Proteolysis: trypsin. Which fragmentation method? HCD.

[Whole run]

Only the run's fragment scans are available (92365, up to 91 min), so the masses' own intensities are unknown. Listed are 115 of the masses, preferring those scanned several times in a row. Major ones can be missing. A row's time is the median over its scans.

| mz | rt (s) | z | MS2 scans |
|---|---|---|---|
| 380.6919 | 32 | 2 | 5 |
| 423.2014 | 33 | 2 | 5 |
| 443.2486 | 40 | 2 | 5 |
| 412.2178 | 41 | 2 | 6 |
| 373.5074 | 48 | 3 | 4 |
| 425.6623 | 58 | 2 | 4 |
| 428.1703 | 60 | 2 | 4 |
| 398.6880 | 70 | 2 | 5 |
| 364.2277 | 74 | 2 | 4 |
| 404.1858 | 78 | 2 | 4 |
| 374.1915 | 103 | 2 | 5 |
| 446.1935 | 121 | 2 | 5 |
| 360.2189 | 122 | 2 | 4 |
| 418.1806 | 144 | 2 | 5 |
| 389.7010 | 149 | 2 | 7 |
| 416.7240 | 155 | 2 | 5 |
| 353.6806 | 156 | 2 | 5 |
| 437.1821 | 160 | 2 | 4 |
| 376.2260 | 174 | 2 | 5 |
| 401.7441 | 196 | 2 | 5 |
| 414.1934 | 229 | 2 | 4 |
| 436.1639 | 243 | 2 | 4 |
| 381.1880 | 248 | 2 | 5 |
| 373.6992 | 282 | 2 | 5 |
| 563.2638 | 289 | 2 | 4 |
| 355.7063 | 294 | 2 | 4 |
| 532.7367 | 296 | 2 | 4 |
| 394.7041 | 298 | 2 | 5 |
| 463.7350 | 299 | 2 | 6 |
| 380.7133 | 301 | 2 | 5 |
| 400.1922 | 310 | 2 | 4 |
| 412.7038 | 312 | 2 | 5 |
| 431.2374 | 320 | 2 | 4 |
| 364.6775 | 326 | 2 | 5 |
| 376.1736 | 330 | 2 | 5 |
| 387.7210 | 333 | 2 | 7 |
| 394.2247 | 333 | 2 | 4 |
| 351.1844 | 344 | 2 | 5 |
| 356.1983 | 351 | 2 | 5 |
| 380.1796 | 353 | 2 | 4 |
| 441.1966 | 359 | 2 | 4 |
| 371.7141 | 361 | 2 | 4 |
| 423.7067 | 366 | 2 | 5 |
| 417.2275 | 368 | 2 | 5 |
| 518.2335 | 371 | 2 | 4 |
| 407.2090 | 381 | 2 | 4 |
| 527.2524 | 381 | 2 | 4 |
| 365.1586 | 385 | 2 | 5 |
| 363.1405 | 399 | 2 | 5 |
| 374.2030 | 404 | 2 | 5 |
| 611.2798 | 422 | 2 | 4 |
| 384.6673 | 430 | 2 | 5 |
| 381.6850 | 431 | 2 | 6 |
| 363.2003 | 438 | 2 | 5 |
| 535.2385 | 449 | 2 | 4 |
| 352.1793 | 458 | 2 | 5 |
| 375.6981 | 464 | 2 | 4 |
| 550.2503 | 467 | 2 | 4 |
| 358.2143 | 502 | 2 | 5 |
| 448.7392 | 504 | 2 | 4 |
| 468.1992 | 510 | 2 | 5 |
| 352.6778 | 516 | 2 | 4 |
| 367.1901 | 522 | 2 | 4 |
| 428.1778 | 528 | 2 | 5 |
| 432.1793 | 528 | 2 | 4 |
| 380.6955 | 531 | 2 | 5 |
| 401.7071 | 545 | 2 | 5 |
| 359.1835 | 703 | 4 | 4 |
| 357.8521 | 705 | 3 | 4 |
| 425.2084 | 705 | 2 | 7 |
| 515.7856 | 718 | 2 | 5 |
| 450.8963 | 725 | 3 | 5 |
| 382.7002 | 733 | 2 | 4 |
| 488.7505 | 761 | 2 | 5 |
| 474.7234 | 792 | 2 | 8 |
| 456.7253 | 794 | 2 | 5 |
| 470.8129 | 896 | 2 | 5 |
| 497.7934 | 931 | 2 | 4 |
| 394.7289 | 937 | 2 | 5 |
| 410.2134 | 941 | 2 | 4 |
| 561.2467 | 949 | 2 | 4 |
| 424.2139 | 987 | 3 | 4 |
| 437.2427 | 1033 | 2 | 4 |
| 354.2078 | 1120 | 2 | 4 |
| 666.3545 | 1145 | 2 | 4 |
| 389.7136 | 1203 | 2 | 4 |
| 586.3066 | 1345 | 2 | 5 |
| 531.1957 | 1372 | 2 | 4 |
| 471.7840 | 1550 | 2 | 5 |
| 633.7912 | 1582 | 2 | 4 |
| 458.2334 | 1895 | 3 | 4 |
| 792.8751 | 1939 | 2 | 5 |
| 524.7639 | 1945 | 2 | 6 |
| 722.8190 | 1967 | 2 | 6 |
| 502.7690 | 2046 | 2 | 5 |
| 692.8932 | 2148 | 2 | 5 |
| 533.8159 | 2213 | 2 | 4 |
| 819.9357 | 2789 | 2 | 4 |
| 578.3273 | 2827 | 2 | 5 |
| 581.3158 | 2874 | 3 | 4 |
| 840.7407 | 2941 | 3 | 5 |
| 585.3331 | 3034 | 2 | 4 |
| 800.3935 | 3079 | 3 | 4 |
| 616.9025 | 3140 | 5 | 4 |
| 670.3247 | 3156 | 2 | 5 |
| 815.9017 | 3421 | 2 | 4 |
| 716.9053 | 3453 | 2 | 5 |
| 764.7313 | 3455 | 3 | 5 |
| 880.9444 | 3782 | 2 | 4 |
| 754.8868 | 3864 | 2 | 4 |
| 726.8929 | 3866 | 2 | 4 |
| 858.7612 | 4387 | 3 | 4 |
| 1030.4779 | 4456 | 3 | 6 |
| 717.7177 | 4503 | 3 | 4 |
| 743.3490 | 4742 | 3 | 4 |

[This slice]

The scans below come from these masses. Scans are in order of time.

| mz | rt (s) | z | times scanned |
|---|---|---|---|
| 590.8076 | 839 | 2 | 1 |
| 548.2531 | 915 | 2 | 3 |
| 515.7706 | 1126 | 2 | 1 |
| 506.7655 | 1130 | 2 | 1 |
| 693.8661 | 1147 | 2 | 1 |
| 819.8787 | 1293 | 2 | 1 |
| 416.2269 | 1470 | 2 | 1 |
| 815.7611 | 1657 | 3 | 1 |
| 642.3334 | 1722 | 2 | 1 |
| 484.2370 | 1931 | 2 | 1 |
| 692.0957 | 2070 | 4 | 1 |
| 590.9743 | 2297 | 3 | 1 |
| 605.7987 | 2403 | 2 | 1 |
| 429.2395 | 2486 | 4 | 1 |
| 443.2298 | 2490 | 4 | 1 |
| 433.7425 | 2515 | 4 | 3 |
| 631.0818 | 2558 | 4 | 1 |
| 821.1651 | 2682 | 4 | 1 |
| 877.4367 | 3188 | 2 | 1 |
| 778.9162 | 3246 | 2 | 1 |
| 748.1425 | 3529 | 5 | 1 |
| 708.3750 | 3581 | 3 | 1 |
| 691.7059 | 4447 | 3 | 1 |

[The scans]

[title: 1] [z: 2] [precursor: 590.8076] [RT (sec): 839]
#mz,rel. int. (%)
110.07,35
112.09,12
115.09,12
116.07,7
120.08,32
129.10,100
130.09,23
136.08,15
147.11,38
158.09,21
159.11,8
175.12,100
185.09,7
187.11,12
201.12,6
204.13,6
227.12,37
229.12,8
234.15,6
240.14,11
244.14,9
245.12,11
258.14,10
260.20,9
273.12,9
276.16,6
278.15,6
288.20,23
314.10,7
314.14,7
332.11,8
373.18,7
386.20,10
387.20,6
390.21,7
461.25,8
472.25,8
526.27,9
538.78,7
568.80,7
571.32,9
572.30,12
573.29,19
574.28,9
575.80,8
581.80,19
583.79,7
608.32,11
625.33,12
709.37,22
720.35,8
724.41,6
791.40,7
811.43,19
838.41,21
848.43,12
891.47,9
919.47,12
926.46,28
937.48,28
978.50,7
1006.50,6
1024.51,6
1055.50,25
Plausible peptides:
1. SRVETFAGASR [99%]
Explained peaks:
- Imm-R-NH3, 112.09
- Imm-F, 120.08
- y1-NH3+, 158.09
- y1+, 175.12
- internal-VE-CO, 201.12
- b2-NH3+, 227.12
- internal-VE, 229.12
- b2+, 244.14
- y2-NH3+, 245.12
- y4-NH3+, 373.18
- b7-H2O++, 387.20
- y4+, 390.21
- y5+, 461.25
- b4+, 472.25
- y10-NH3++, 538.78
- b5+, 573.29
- precursor-H2O++, 581.80
- y6+, 608.32
- y7+, 709.37
- b6+, 720.35
- b7+, 791.40
- y8+, 838.41
- b8+, 848.43
- a9+, 891.47
- b9+, 919.47
- y9+, 937.48
- a10+, 978.50
- b10+, 1006.50

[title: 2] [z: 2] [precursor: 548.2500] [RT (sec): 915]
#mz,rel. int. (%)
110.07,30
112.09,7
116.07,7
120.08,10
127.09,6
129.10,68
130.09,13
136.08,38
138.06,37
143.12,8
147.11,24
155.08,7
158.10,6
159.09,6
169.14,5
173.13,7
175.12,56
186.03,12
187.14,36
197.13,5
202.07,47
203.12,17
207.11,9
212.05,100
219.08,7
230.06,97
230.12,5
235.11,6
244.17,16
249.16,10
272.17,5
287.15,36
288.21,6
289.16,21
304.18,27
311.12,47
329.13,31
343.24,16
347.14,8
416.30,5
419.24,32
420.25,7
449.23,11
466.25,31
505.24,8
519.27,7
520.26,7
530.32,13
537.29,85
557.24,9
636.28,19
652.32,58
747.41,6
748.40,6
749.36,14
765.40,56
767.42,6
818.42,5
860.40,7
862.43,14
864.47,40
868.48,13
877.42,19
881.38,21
Plausible peptides:
1. AM(+15.99)QLMTDNR [90%]
Explained peaks:
- Imm-R-NH3, 112.09
- b2-CH4SO+, 155.08
- y1-NH3+, 158.10
- y1+, 175.12
- b2+, 219.08
- y2+, 289.16
- b3-H2O+, 329.13
- b3+, 347.14
- y4+, 505.24
- y5+, 636.28
- y6+, 749.36
- y7-NH3+, 860.40
- y7+, 877.42

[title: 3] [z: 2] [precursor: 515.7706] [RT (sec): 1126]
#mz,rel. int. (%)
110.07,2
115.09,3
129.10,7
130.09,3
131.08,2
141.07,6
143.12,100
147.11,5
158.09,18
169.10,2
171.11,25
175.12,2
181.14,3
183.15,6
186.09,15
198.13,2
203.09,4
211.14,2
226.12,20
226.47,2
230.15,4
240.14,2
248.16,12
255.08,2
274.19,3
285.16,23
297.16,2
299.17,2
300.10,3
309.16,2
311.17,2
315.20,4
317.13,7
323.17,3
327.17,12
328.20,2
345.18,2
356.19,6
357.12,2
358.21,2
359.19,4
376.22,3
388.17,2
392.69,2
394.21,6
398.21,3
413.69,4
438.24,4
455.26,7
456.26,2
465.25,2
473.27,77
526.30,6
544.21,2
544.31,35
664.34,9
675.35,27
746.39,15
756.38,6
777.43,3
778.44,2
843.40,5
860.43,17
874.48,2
Plausible peptides:
1. GINAMAPQTK [99%]
Explained peaks:
- y1-H2O+, 129.10
- y1-NH3+, 130.09
- a2+, 143.12
- y1+, 147.11
- internal-NA-CO, 158.09
- internal-AP, 169.10
- b2+, 171.11
- internal-NA, 186.09
- internal-PQ-CO, 198.13
- internal-AM, 203.09
- internal-PQ, 226.12
- y2-H2O+, 230.15
- y2+, 248.16
- b3+, 285.16
- internal-APQ, 297.16
- internal-INA, 299.17
- internal-PQT-H2O, 309.16
- internal-NAM, 317.13
- internal-PQT, 327.17
- b4+, 356.19
- y3-H2O+, 358.21
- y3-NH3+, 359.19
- y3+, 376.22
- internal-APQT, 398.21
- y4-H2O+, 455.26
- y4+, 473.27
- y5-H2O+, 526.30
- y5+, 544.31
- y6+, 675.35
- y7+, 746.39
- y8-NH3+, 843.40
- y8+, 860.43

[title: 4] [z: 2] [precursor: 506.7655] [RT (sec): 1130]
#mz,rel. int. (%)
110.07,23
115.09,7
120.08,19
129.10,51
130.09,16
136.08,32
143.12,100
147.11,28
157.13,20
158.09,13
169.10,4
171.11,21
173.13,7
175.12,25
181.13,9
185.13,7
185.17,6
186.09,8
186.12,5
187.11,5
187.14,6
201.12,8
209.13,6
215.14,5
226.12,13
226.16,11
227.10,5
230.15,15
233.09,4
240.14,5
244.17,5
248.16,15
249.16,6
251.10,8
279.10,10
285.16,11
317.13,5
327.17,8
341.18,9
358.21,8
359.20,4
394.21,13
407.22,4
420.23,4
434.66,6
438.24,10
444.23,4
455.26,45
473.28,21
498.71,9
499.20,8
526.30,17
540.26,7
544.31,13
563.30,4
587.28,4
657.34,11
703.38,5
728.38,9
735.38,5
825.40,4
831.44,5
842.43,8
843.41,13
Plausible peptides: not identified

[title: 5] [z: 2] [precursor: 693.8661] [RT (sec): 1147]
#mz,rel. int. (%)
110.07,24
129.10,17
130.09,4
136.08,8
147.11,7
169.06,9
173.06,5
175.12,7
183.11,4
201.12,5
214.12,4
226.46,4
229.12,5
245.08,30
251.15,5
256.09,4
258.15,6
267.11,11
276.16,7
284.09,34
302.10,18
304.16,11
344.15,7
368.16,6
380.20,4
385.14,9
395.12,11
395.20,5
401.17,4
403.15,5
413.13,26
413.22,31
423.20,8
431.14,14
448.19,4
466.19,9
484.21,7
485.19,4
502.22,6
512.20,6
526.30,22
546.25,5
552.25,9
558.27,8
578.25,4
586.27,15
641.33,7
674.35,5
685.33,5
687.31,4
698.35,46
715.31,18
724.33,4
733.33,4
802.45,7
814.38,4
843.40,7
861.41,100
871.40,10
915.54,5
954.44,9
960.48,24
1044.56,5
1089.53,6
Plausible peptides:
1. VNEEIKEEIQR [90%]
Explained peaks:
- y1+, 175.12
- b2+, 214.12
- y5+, 674.35
- y6+, 802.45
- y7+, 915.54
- b8-NH3+, 954.44
- y8+, 1044.56

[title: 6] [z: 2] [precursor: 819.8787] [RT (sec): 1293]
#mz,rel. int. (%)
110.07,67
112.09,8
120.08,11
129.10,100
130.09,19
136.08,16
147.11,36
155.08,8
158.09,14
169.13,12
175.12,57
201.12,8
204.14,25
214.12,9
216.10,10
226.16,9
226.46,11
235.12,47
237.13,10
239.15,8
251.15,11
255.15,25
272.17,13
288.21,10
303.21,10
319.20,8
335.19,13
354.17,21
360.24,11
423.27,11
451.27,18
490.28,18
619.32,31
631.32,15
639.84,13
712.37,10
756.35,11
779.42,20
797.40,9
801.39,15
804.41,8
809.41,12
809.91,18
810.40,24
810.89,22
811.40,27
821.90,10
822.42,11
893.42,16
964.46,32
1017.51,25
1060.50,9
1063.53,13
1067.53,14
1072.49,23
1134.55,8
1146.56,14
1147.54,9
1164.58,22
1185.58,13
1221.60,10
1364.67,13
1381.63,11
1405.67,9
Plausible peptides:
1. QSDSSAVAGDDSSLTAK [90%]
Explained peaks:
- y1-H2O+, 129.10
- y1-NH3+, 130.09
- y1+, 147.11
- y2-NH3+, 201.12
- b2+, 216.10
- y3+, 319.20
- y9+, 893.42
- y10+, 964.46
- y11+, 1063.53
- y12+, 1134.55
- y13+, 1221.60
Likely interfering peptide: VNSGPPPPRDEFAPR (2+), giving y1+ 175.12, b2+ 214.12, y2+ 272.17, y5+ 619.32, b10+ 1017.51, b11+ 1146.56, b13+ 1364.67

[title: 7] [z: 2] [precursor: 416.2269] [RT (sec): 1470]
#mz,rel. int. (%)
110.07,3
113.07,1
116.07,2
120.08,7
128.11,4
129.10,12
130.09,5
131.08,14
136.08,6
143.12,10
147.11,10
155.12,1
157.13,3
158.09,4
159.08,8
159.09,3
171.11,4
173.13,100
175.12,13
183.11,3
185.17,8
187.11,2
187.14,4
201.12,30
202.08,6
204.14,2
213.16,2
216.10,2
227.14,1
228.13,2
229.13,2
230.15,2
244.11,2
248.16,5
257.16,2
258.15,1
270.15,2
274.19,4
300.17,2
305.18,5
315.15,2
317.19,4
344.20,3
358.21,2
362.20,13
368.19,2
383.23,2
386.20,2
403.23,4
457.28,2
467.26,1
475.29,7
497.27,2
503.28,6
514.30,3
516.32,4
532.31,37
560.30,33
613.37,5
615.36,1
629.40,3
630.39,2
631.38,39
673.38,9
Plausible peptides:
1. SAIGWAAR [98%]
Explained peaks:
- a2+, 131.08
- y1-NH3+, 158.09
- b2+, 159.08
- Imm-W, 159.09
- y1+, 175.12
- y2-NH3+, 229.13
- y3-NH3+, 300.17
- internal-GWA, 315.15
- y3+, 317.19
- y4+, 503.28
- y5+, 560.30
- y6+, 673.38

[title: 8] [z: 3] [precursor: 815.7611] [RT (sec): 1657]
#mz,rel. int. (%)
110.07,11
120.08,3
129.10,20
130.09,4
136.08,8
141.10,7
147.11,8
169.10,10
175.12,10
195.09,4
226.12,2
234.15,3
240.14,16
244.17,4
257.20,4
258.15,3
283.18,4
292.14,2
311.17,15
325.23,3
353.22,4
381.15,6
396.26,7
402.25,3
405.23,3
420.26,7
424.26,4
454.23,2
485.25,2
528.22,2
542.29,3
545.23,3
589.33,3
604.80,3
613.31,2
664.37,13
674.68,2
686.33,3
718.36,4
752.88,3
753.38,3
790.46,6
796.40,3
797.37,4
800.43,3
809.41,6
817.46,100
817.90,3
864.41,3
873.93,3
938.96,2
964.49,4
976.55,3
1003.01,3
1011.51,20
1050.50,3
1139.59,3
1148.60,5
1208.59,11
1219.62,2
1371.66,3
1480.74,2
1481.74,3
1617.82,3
Plausible peptides:
1. APAAIPGHLHGGQAQAHLEALEEK [90%]
Explained peaks:
- Imm-H, 110.07
- y1-H2O+, 129.10
- y1-NH3+, 130.09
- a2+, 141.10
- y1+, 147.11
- b2+, 169.10
- b3+, 240.14
- y2-H2O+, 258.15
- a4+, 283.18
- internal-PGH, 292.14
- b4+, 311.17
- internal-PAAI, 353.22
- a5+, 396.26
- b5+, 424.26
- internal-PGHLH, 542.29
- y5+, 589.33
- y6+, 718.36
- y15++, 809.41
- y19-NH3++, 1003.01
- y19++, 1011.51
- y14+, 1480.74
- y14+ iso1, 1481.74
- y15+, 1617.82

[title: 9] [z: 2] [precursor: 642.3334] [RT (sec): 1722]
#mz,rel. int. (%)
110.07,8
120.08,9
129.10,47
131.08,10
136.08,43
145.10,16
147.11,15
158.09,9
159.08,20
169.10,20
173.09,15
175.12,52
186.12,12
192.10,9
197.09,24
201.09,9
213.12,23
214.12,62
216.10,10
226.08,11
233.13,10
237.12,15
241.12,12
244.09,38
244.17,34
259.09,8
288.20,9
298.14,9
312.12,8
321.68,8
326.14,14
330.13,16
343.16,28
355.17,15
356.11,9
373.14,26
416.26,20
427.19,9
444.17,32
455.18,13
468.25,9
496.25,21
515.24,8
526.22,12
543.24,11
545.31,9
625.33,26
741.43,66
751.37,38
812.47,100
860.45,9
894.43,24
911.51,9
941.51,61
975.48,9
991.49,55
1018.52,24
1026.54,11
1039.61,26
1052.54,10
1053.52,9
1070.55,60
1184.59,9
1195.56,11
Plausible peptides:
1. VNEEAVPEQLR [99%]
Explained peaks:
- y1-NH3+, 158.09
- internal-EA-CO, 173.09
- y1+, 175.12
- a2+, 186.12
- b2-NH3+, 197.09
- internal-EA, 201.09
- b2+, 214.12
- internal-NE-CO, 216.10
- internal-NE-H2O, 226.08
- internal-NE, 244.09
- internal-EE, 259.09
- y2+, 288.20
- internal-EEA-H2O, 312.12
- y5++, 321.68
- b3-NH3+, 326.14
- internal-EEA, 330.13
- b3+, 343.16
- internal-NEE, 373.14
- y3+, 416.26
- internal-NEEA, 444.17
- b4-NH3+, 455.18
- internal-PEQL, 468.25
- b5-NH3+, 526.22
- b5+, 543.24
- y4+, 545.31
- y5-NH3+, 625.33
- y6+, 741.43
- y7+, 812.47
- y8+, 941.51
- y9-H2O+, 1052.54
- y9-NH3+, 1053.52
- y9+, 1070.55
- y10+, 1184.59

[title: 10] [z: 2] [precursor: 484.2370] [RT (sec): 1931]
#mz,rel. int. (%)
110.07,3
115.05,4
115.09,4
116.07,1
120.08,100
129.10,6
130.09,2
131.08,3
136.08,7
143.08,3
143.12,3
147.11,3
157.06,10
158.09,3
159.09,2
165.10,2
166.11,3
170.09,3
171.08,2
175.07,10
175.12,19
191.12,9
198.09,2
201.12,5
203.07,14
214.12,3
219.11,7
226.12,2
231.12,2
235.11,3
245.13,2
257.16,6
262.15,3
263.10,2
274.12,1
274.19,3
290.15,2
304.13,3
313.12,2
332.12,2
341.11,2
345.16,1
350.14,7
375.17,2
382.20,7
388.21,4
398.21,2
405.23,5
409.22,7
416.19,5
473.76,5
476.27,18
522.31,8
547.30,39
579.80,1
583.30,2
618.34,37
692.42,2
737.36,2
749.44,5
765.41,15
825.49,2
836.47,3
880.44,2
Plausible peptides:
1. SDFAAAMVR [99%]
Explained peaks:
- internal-AA-CO, 115.09
- Imm-F, 120.08
- internal-AA, 143.08
- y1-NH3+, 158.09
- a2+, 175.07
- y1+, 175.12
- internal-FA-CO, 191.12
- b2+, 203.07
- internal-AAA, 214.12
- internal-FA, 219.11
- internal-MV, 231.12
- internal-DF-CO, 235.11
- y2-NH3+, 257.16
- internal-DF, 263.10
- internal-AAM, 274.12
- y2+, 274.19
- internal-FAA, 290.15
- b3-H2O+, 332.12
- b3+, 350.14
- y3-NH3+, 388.21
- y3+, 405.23
- y4+, 476.27
- y5+, 547.30
- y6+, 618.34
- y7+, 765.41
- y8+, 880.44

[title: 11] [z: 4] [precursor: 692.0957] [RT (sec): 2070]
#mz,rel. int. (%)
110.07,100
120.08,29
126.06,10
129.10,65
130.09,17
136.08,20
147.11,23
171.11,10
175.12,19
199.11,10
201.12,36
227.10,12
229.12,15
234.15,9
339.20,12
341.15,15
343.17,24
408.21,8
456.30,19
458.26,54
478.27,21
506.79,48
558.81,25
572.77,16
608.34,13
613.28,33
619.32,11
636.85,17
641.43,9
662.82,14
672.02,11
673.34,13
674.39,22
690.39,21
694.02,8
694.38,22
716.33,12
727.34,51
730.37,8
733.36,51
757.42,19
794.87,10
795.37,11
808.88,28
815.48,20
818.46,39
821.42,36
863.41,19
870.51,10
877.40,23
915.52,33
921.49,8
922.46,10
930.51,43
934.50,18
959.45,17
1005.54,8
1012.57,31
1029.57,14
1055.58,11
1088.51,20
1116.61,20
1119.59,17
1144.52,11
Plausible peptides:
1. ARDPPTSSFEHVEYHPPPSLISSSK [99%]
Explained peaks:
- Imm-H, 110.07
- Imm-F, 120.08
- y1-H2O+, 129.10
- y1-NH3+, 130.09
- Imm-Y, 136.08
- y1+, 147.11
- internal-PT-CO, 171.11
- internal-PT, 199.11
- internal-SL, 201.12
- internal-VE, 229.12
- y2+, 234.15
- b3+, 343.17
- y4+, 408.21
- y9++, 458.26
- y10++, 506.79
- b11++, 613.28
- b12++, 662.82
- b13++, 727.34
- b8-NH3+, 795.37
- b14++, 808.88
- y8+, 818.46
- b15++, 877.40
- y9+, 915.52
- precursor+++, 922.46
- b9+, 959.45
- y10+, 1012.57
- b10+, 1088.51

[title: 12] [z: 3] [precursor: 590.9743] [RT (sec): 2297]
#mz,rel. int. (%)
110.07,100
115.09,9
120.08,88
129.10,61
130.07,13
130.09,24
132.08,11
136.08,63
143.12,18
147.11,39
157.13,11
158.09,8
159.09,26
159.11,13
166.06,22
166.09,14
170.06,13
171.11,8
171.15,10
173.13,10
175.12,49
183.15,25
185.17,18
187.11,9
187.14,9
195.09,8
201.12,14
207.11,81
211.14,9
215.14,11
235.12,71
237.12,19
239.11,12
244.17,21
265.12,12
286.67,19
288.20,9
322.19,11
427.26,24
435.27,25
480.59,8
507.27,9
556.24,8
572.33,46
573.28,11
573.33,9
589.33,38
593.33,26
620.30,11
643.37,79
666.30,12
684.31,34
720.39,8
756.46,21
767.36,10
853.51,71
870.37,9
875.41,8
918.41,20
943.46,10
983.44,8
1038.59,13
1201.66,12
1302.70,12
Plausible peptides:
1. SFPHTYGQPLAHFLR [99%]
Explained peaks:
- Imm-H, 110.07
- Imm-F, 120.08
- Imm-Y, 136.08
- y1-NH3+, 158.09
- y1+, 175.12
- internal-PL-CO, 183.15
- a2+, 207.11
- internal-PL, 211.14
- internal-PH, 235.12
- internal-TY-CO, 237.12
- internal-HT, 239.11
- internal-TY, 265.12
- y4++, 286.67
- y2+, 288.20
- y5++, 322.19
- y7++, 427.26
- y3+, 435.27
- y12+++, 480.59
- y4+, 572.33
- y5+, 643.37
- internal-PHTYGQ, 684.31
- y12++, 720.39
- y6+, 756.46
- y7+, 853.51
- b8+, 918.41
- y9+, 1038.59
- y10+, 1201.66
- y11+, 1302.70

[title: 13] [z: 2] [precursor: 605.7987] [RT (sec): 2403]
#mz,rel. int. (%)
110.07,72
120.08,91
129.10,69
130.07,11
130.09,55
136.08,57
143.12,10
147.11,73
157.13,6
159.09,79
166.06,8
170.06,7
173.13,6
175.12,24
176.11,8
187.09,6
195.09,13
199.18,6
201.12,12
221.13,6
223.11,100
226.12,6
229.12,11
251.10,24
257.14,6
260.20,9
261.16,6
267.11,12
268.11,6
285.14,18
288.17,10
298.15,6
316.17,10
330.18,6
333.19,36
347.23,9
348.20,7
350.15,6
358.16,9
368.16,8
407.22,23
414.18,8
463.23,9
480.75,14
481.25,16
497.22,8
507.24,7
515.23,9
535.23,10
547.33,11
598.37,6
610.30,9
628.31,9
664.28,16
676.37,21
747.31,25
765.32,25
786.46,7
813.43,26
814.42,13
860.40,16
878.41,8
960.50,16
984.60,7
Plausible peptides:
1. SYFHETIWK [99%]
Explained peaks:
- Imm-H, 110.07
- Imm-F, 120.08
- y1-H2O+, 129.10
- y1-NH3+, 130.09
- Imm-Y, 136.08
- y1+, 147.11
- Imm-W, 159.09
- a2+, 223.11
- b2+, 251.10
- internal-FH-CO, 257.14
- internal-HE, 267.11
- internal-FH, 285.14
- y2-NH3+, 316.17
- y2+, 333.19
- internal-HET-H2O, 350.15
- internal-HET, 368.16
- y6++, 407.22
- internal-FHE, 414.18
- y7++, 480.75
- a4+, 507.24
- internal-FHET, 515.23
- b4+, 535.23
- y4+, 547.33
- b5+, 664.28
- y5+, 676.37
- b6-H2O+, 747.31
- b6+, 765.32
- y6+, 813.43
- b7-H2O+, 860.40
- b7+, 878.41
- y7+, 960.50

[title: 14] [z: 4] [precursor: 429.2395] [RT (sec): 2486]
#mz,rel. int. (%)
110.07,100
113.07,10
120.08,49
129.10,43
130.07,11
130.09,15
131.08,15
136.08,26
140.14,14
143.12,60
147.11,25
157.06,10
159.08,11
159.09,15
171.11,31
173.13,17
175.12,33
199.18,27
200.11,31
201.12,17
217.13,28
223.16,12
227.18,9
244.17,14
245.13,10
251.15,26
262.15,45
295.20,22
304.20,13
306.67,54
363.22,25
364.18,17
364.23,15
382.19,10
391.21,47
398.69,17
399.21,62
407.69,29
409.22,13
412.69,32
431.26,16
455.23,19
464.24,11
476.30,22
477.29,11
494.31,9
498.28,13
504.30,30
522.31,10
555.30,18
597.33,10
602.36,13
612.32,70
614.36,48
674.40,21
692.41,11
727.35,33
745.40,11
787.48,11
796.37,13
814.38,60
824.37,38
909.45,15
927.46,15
Plausible peptides: unassigned

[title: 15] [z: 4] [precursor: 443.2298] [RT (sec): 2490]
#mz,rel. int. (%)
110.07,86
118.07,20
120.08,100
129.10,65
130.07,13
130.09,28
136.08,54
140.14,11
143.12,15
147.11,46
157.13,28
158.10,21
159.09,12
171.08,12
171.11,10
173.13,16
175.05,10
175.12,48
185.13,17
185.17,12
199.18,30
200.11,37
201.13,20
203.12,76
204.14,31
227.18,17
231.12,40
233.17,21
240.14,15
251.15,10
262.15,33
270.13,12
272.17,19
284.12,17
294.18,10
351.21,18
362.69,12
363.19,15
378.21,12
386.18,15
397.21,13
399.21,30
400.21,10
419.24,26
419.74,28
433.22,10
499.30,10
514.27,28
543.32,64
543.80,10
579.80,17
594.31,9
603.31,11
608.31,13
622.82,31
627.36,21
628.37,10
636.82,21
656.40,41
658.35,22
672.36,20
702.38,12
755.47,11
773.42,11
Plausible peptides: unassigned

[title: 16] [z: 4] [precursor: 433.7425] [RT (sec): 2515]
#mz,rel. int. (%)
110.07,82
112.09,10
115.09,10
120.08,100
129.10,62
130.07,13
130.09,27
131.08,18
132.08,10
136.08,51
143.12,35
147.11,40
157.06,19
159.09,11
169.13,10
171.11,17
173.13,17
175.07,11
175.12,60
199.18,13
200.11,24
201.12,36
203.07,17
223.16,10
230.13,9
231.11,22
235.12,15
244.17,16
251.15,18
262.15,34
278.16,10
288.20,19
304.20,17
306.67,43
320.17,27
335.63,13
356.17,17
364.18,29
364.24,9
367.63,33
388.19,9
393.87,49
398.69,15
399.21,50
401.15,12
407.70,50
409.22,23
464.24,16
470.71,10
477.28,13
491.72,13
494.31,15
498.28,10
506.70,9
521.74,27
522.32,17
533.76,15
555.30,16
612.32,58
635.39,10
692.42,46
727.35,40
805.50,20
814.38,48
Plausible peptides:
1. GTLHLIGLLSDGGVHSR [99%]
Explained peaks:
- Imm-H, 110.07
- Imm-R-NH3, 112.09
- a2+, 131.08
- internal-IG-CO, 143.12
- internal-IG, 171.11
- internal-LS-CO, 173.13
- internal-SD-CO, 175.07
- y1+, 175.12
- y3++, 200.11
- internal-LS, 201.12
- internal-SD, 203.07
- internal-LH-CO, 223.16
- a3+, 244.17
- internal-LH, 251.15
- y2+, 262.15
- y5++, 278.16
- y6++, 306.67
- y7++, 364.18
- internal-LHL, 364.24
- y8-H2O++, 398.69
- y3+, 399.21
- y8++, 407.70
- b4+, 409.22
- y9++, 464.24
- y4+, 498.28
- y5+, 555.30
- y6+, 612.32
- b6+, 635.39
- b7+, 692.42
- y7+, 727.35
- b8+, 805.50
- y8+, 814.38

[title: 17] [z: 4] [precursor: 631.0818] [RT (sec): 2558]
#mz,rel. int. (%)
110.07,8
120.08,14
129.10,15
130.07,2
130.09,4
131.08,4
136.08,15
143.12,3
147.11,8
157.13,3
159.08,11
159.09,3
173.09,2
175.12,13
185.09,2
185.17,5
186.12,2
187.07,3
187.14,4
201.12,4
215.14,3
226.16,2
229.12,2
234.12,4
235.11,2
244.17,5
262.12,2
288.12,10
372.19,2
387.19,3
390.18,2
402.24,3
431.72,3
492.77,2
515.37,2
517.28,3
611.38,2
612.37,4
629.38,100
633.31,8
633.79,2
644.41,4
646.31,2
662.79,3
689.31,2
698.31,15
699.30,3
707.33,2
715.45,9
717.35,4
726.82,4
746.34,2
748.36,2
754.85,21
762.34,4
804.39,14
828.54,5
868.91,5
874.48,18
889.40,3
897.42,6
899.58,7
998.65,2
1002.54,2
Plausible peptides:
1. VLHFHNNMTGDEGAVAIAEIVKR [99%]
Explained peaks:
- Imm-H, 110.07
- Imm-F, 120.08
- y1+, 175.12
- a2+, 185.17
- b7++, 431.72
- y4+, 515.37
- b11++, 633.79
- y5+, 644.41
- b12-H2O++, 689.31
- b12++, 698.31
- y6+, 715.45
- b13++, 726.82
- b14++, 762.34
- y7+, 828.54
- y8+, 899.58
- y9+, 998.65

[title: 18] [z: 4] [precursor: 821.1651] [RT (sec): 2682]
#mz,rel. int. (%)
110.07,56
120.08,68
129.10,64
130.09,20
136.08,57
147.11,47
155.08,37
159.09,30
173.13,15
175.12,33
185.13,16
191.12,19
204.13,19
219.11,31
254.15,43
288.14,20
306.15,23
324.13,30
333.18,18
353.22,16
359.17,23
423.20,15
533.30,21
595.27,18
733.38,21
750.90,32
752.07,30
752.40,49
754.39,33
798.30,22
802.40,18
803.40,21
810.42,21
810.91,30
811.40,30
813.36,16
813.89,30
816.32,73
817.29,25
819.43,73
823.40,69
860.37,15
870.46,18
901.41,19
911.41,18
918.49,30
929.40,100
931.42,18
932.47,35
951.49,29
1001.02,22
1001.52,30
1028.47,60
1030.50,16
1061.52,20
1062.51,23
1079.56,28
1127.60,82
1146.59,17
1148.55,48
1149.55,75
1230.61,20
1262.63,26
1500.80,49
Plausible peptides:
1. EGHVDYDLVPGVVYTHPEVASVGKTEEQVK [90%]
Explained peaks:
- Imm-H, 110.07
- y1-H2O+, 129.10
- y1-NH3+, 130.09
- Imm-Y, 136.08
- y1+, 147.11
- internal-PG, 155.08
- internal-VPG, 254.15
- b3+, 324.13
- internal-VPGV, 353.22
- b4+, 423.20
- y6+, 733.38
- y14++, 750.90
- y21+++, 752.07
- y21+++ iso1, 752.40
- b7-H2O+, 798.30
- y15-H2O++, 810.42
- y15-NH3++, 810.91
- b15-H2O++, 813.89
- b7+, 816.32
- y15++, 819.43
- a8+, 901.41
- y8+, 918.49
- b8+, 929.40
- y17++, 951.49
- y18++, 1001.02
- y18++ iso1, 1001.52
- b9+, 1028.47
- y21++, 1127.60
- y14+, 1500.80

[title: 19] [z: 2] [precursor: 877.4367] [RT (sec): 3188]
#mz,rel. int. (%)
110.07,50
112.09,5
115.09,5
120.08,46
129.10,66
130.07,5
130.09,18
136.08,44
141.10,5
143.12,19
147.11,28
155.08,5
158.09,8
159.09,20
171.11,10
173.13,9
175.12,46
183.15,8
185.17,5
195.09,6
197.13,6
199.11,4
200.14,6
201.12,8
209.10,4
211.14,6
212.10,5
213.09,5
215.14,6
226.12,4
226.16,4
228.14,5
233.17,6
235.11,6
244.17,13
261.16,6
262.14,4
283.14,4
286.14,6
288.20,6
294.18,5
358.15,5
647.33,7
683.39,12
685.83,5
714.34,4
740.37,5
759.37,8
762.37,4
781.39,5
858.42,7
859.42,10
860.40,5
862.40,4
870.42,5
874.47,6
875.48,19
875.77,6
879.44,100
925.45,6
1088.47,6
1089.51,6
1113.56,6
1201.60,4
Plausible peptides: no peptide assigned

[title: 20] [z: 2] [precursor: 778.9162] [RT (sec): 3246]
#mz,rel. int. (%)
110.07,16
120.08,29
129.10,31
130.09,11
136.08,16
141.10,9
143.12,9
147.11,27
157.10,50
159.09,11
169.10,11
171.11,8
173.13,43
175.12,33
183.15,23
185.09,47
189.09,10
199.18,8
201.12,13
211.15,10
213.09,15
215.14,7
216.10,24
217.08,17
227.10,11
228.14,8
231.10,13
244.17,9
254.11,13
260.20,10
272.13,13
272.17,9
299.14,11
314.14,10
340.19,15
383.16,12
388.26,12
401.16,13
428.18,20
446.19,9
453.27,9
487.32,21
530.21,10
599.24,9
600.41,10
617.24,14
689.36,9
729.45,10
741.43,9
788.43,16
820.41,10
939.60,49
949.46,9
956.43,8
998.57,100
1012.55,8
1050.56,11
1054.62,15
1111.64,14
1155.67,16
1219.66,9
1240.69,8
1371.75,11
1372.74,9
Plausible peptides:
1. NTTELPISVDALQR [90%]
Explained peaks:
- y1+, 175.12
- b2+, 216.10
- b3-H2O+, 299.14
- internal-ELP, 340.19
- b4-H2O+, 428.18
- b4+, 446.19
- internal-ELPI, 453.27
- y7+, 788.43
- y9+, 998.57
- y10+, 1111.64
- y11+, 1240.69

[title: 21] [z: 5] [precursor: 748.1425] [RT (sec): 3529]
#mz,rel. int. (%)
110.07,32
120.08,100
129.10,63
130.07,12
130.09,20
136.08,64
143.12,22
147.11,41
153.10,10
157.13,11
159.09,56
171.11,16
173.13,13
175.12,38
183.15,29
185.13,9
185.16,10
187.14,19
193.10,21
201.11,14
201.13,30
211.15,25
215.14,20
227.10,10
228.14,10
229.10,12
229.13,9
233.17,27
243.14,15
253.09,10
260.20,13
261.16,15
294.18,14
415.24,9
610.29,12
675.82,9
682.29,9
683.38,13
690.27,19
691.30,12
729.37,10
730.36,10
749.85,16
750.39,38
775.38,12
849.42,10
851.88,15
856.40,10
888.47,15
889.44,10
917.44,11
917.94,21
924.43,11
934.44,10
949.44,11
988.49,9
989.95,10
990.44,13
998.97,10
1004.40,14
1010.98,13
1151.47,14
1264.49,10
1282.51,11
Plausible peptides: unknown

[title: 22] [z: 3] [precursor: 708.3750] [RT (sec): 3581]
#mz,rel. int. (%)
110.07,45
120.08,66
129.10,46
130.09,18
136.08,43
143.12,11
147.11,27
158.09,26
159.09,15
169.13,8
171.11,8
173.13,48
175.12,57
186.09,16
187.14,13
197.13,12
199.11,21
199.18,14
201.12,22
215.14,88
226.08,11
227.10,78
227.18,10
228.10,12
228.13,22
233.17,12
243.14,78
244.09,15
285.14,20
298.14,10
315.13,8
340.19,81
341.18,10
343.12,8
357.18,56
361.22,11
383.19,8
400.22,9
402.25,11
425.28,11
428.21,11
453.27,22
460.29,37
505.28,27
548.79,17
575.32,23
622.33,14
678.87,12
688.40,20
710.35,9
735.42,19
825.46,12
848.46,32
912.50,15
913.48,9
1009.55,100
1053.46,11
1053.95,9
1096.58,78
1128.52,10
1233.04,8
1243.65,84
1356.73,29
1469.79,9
Plausible peptides:
1. LENAPELLFSPSHIDVSVR [99%]
Explained peaks:
- Imm-H, 110.07
- Imm-F, 120.08
- y1-NH3+, 158.09
- y1+, 175.12
- internal-NA, 186.09
- internal-PE-CO, 199.11
- internal-LL-CO, 199.18
- a2+, 215.14
- internal-EN-H2O, 226.08
- internal-PE, 227.10
- internal-LL, 227.18
- b2+, 243.14
- internal-EN, 244.09
- internal-APE, 298.14
- internal-ENA, 315.13
- internal-PEL, 340.19
- b3+, 357.18
- y3+, 361.22
- a4+, 400.22
- b4+, 428.21
- internal-PELL, 453.27
- y4+, 460.29
- y9++, 505.28
- y10++, 548.79
- y5+, 575.32
- y11++, 622.33
- y12++, 678.87
- y6+, 688.40
- y13++, 735.42
- y7+, 825.46
- y15++, 848.46
- y8+, 912.50
- y9+, 1009.55
- y10+, 1096.58
- y11+, 1243.65
- y12+, 1356.73

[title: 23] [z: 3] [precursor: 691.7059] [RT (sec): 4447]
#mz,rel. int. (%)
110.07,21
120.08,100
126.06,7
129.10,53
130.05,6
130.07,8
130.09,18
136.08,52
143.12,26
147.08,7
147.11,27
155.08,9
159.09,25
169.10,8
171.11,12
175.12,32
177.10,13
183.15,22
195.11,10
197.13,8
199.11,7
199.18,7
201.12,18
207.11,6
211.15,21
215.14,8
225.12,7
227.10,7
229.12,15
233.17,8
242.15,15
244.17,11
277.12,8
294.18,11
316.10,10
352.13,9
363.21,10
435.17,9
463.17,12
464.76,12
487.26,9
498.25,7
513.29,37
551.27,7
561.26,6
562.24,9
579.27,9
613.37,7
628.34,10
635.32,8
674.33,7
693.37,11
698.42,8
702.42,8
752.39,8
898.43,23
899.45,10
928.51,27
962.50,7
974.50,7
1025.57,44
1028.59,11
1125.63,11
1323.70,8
Plausible peptides:
1. IQVGIFSATMPPEALEITR [90%]
Explained peaks:
- Imm-F, 120.08
- y1+, 175.12
- b2-NH3+, 225.12
- b2+, 242.15
- y8++, 464.76
- y9++, 513.29
- y5-H2O+, 613.37
- y6+, 702.42
- y8+, 928.51
- y9+, 1025.57

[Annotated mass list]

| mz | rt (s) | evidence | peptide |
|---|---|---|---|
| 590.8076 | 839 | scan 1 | SRVETFAGASR |
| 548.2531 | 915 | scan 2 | AM(+15.99)QLMTDNR |
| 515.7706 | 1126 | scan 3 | GINAMAPQTK |
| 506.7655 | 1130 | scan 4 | unassigned |
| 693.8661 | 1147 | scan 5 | VNEEIKEEIQR |
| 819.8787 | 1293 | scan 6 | QSDSSAVAGDDSSLTAK |
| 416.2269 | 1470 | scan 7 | SAIGWAAR |
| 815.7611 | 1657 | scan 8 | APAAIPGHLHGGQAQAHLEALEEK |
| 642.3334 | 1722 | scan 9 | VNEEAVPEQLR |
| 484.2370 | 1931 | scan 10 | SDFAAAMVR |
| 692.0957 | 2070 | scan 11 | ARDPPTSSFEHVEYHPPPSLISSSK |
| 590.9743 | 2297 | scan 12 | SFPHTYGQPLAHFLR |
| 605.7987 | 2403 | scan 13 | SYFHETIWK |
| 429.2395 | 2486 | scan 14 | unassigned |
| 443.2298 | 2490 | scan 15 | unassigned |
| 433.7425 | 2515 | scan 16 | GTLHLIGLLSDGGVHSR |
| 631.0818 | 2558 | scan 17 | VLHFHNNMTGDEGAVAIAEIVKR |
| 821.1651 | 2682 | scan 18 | EGHVDYDLVPGVVYTHPEVASVGKTEEQVK |
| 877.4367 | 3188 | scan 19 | unassigned |
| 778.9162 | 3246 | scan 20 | NTTELPISVDALQR |
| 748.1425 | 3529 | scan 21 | unassigned |
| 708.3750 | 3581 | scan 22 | LENAPELLFSPSHIDVSVR |
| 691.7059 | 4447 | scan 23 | IQVGIFSATMPPEALEITR |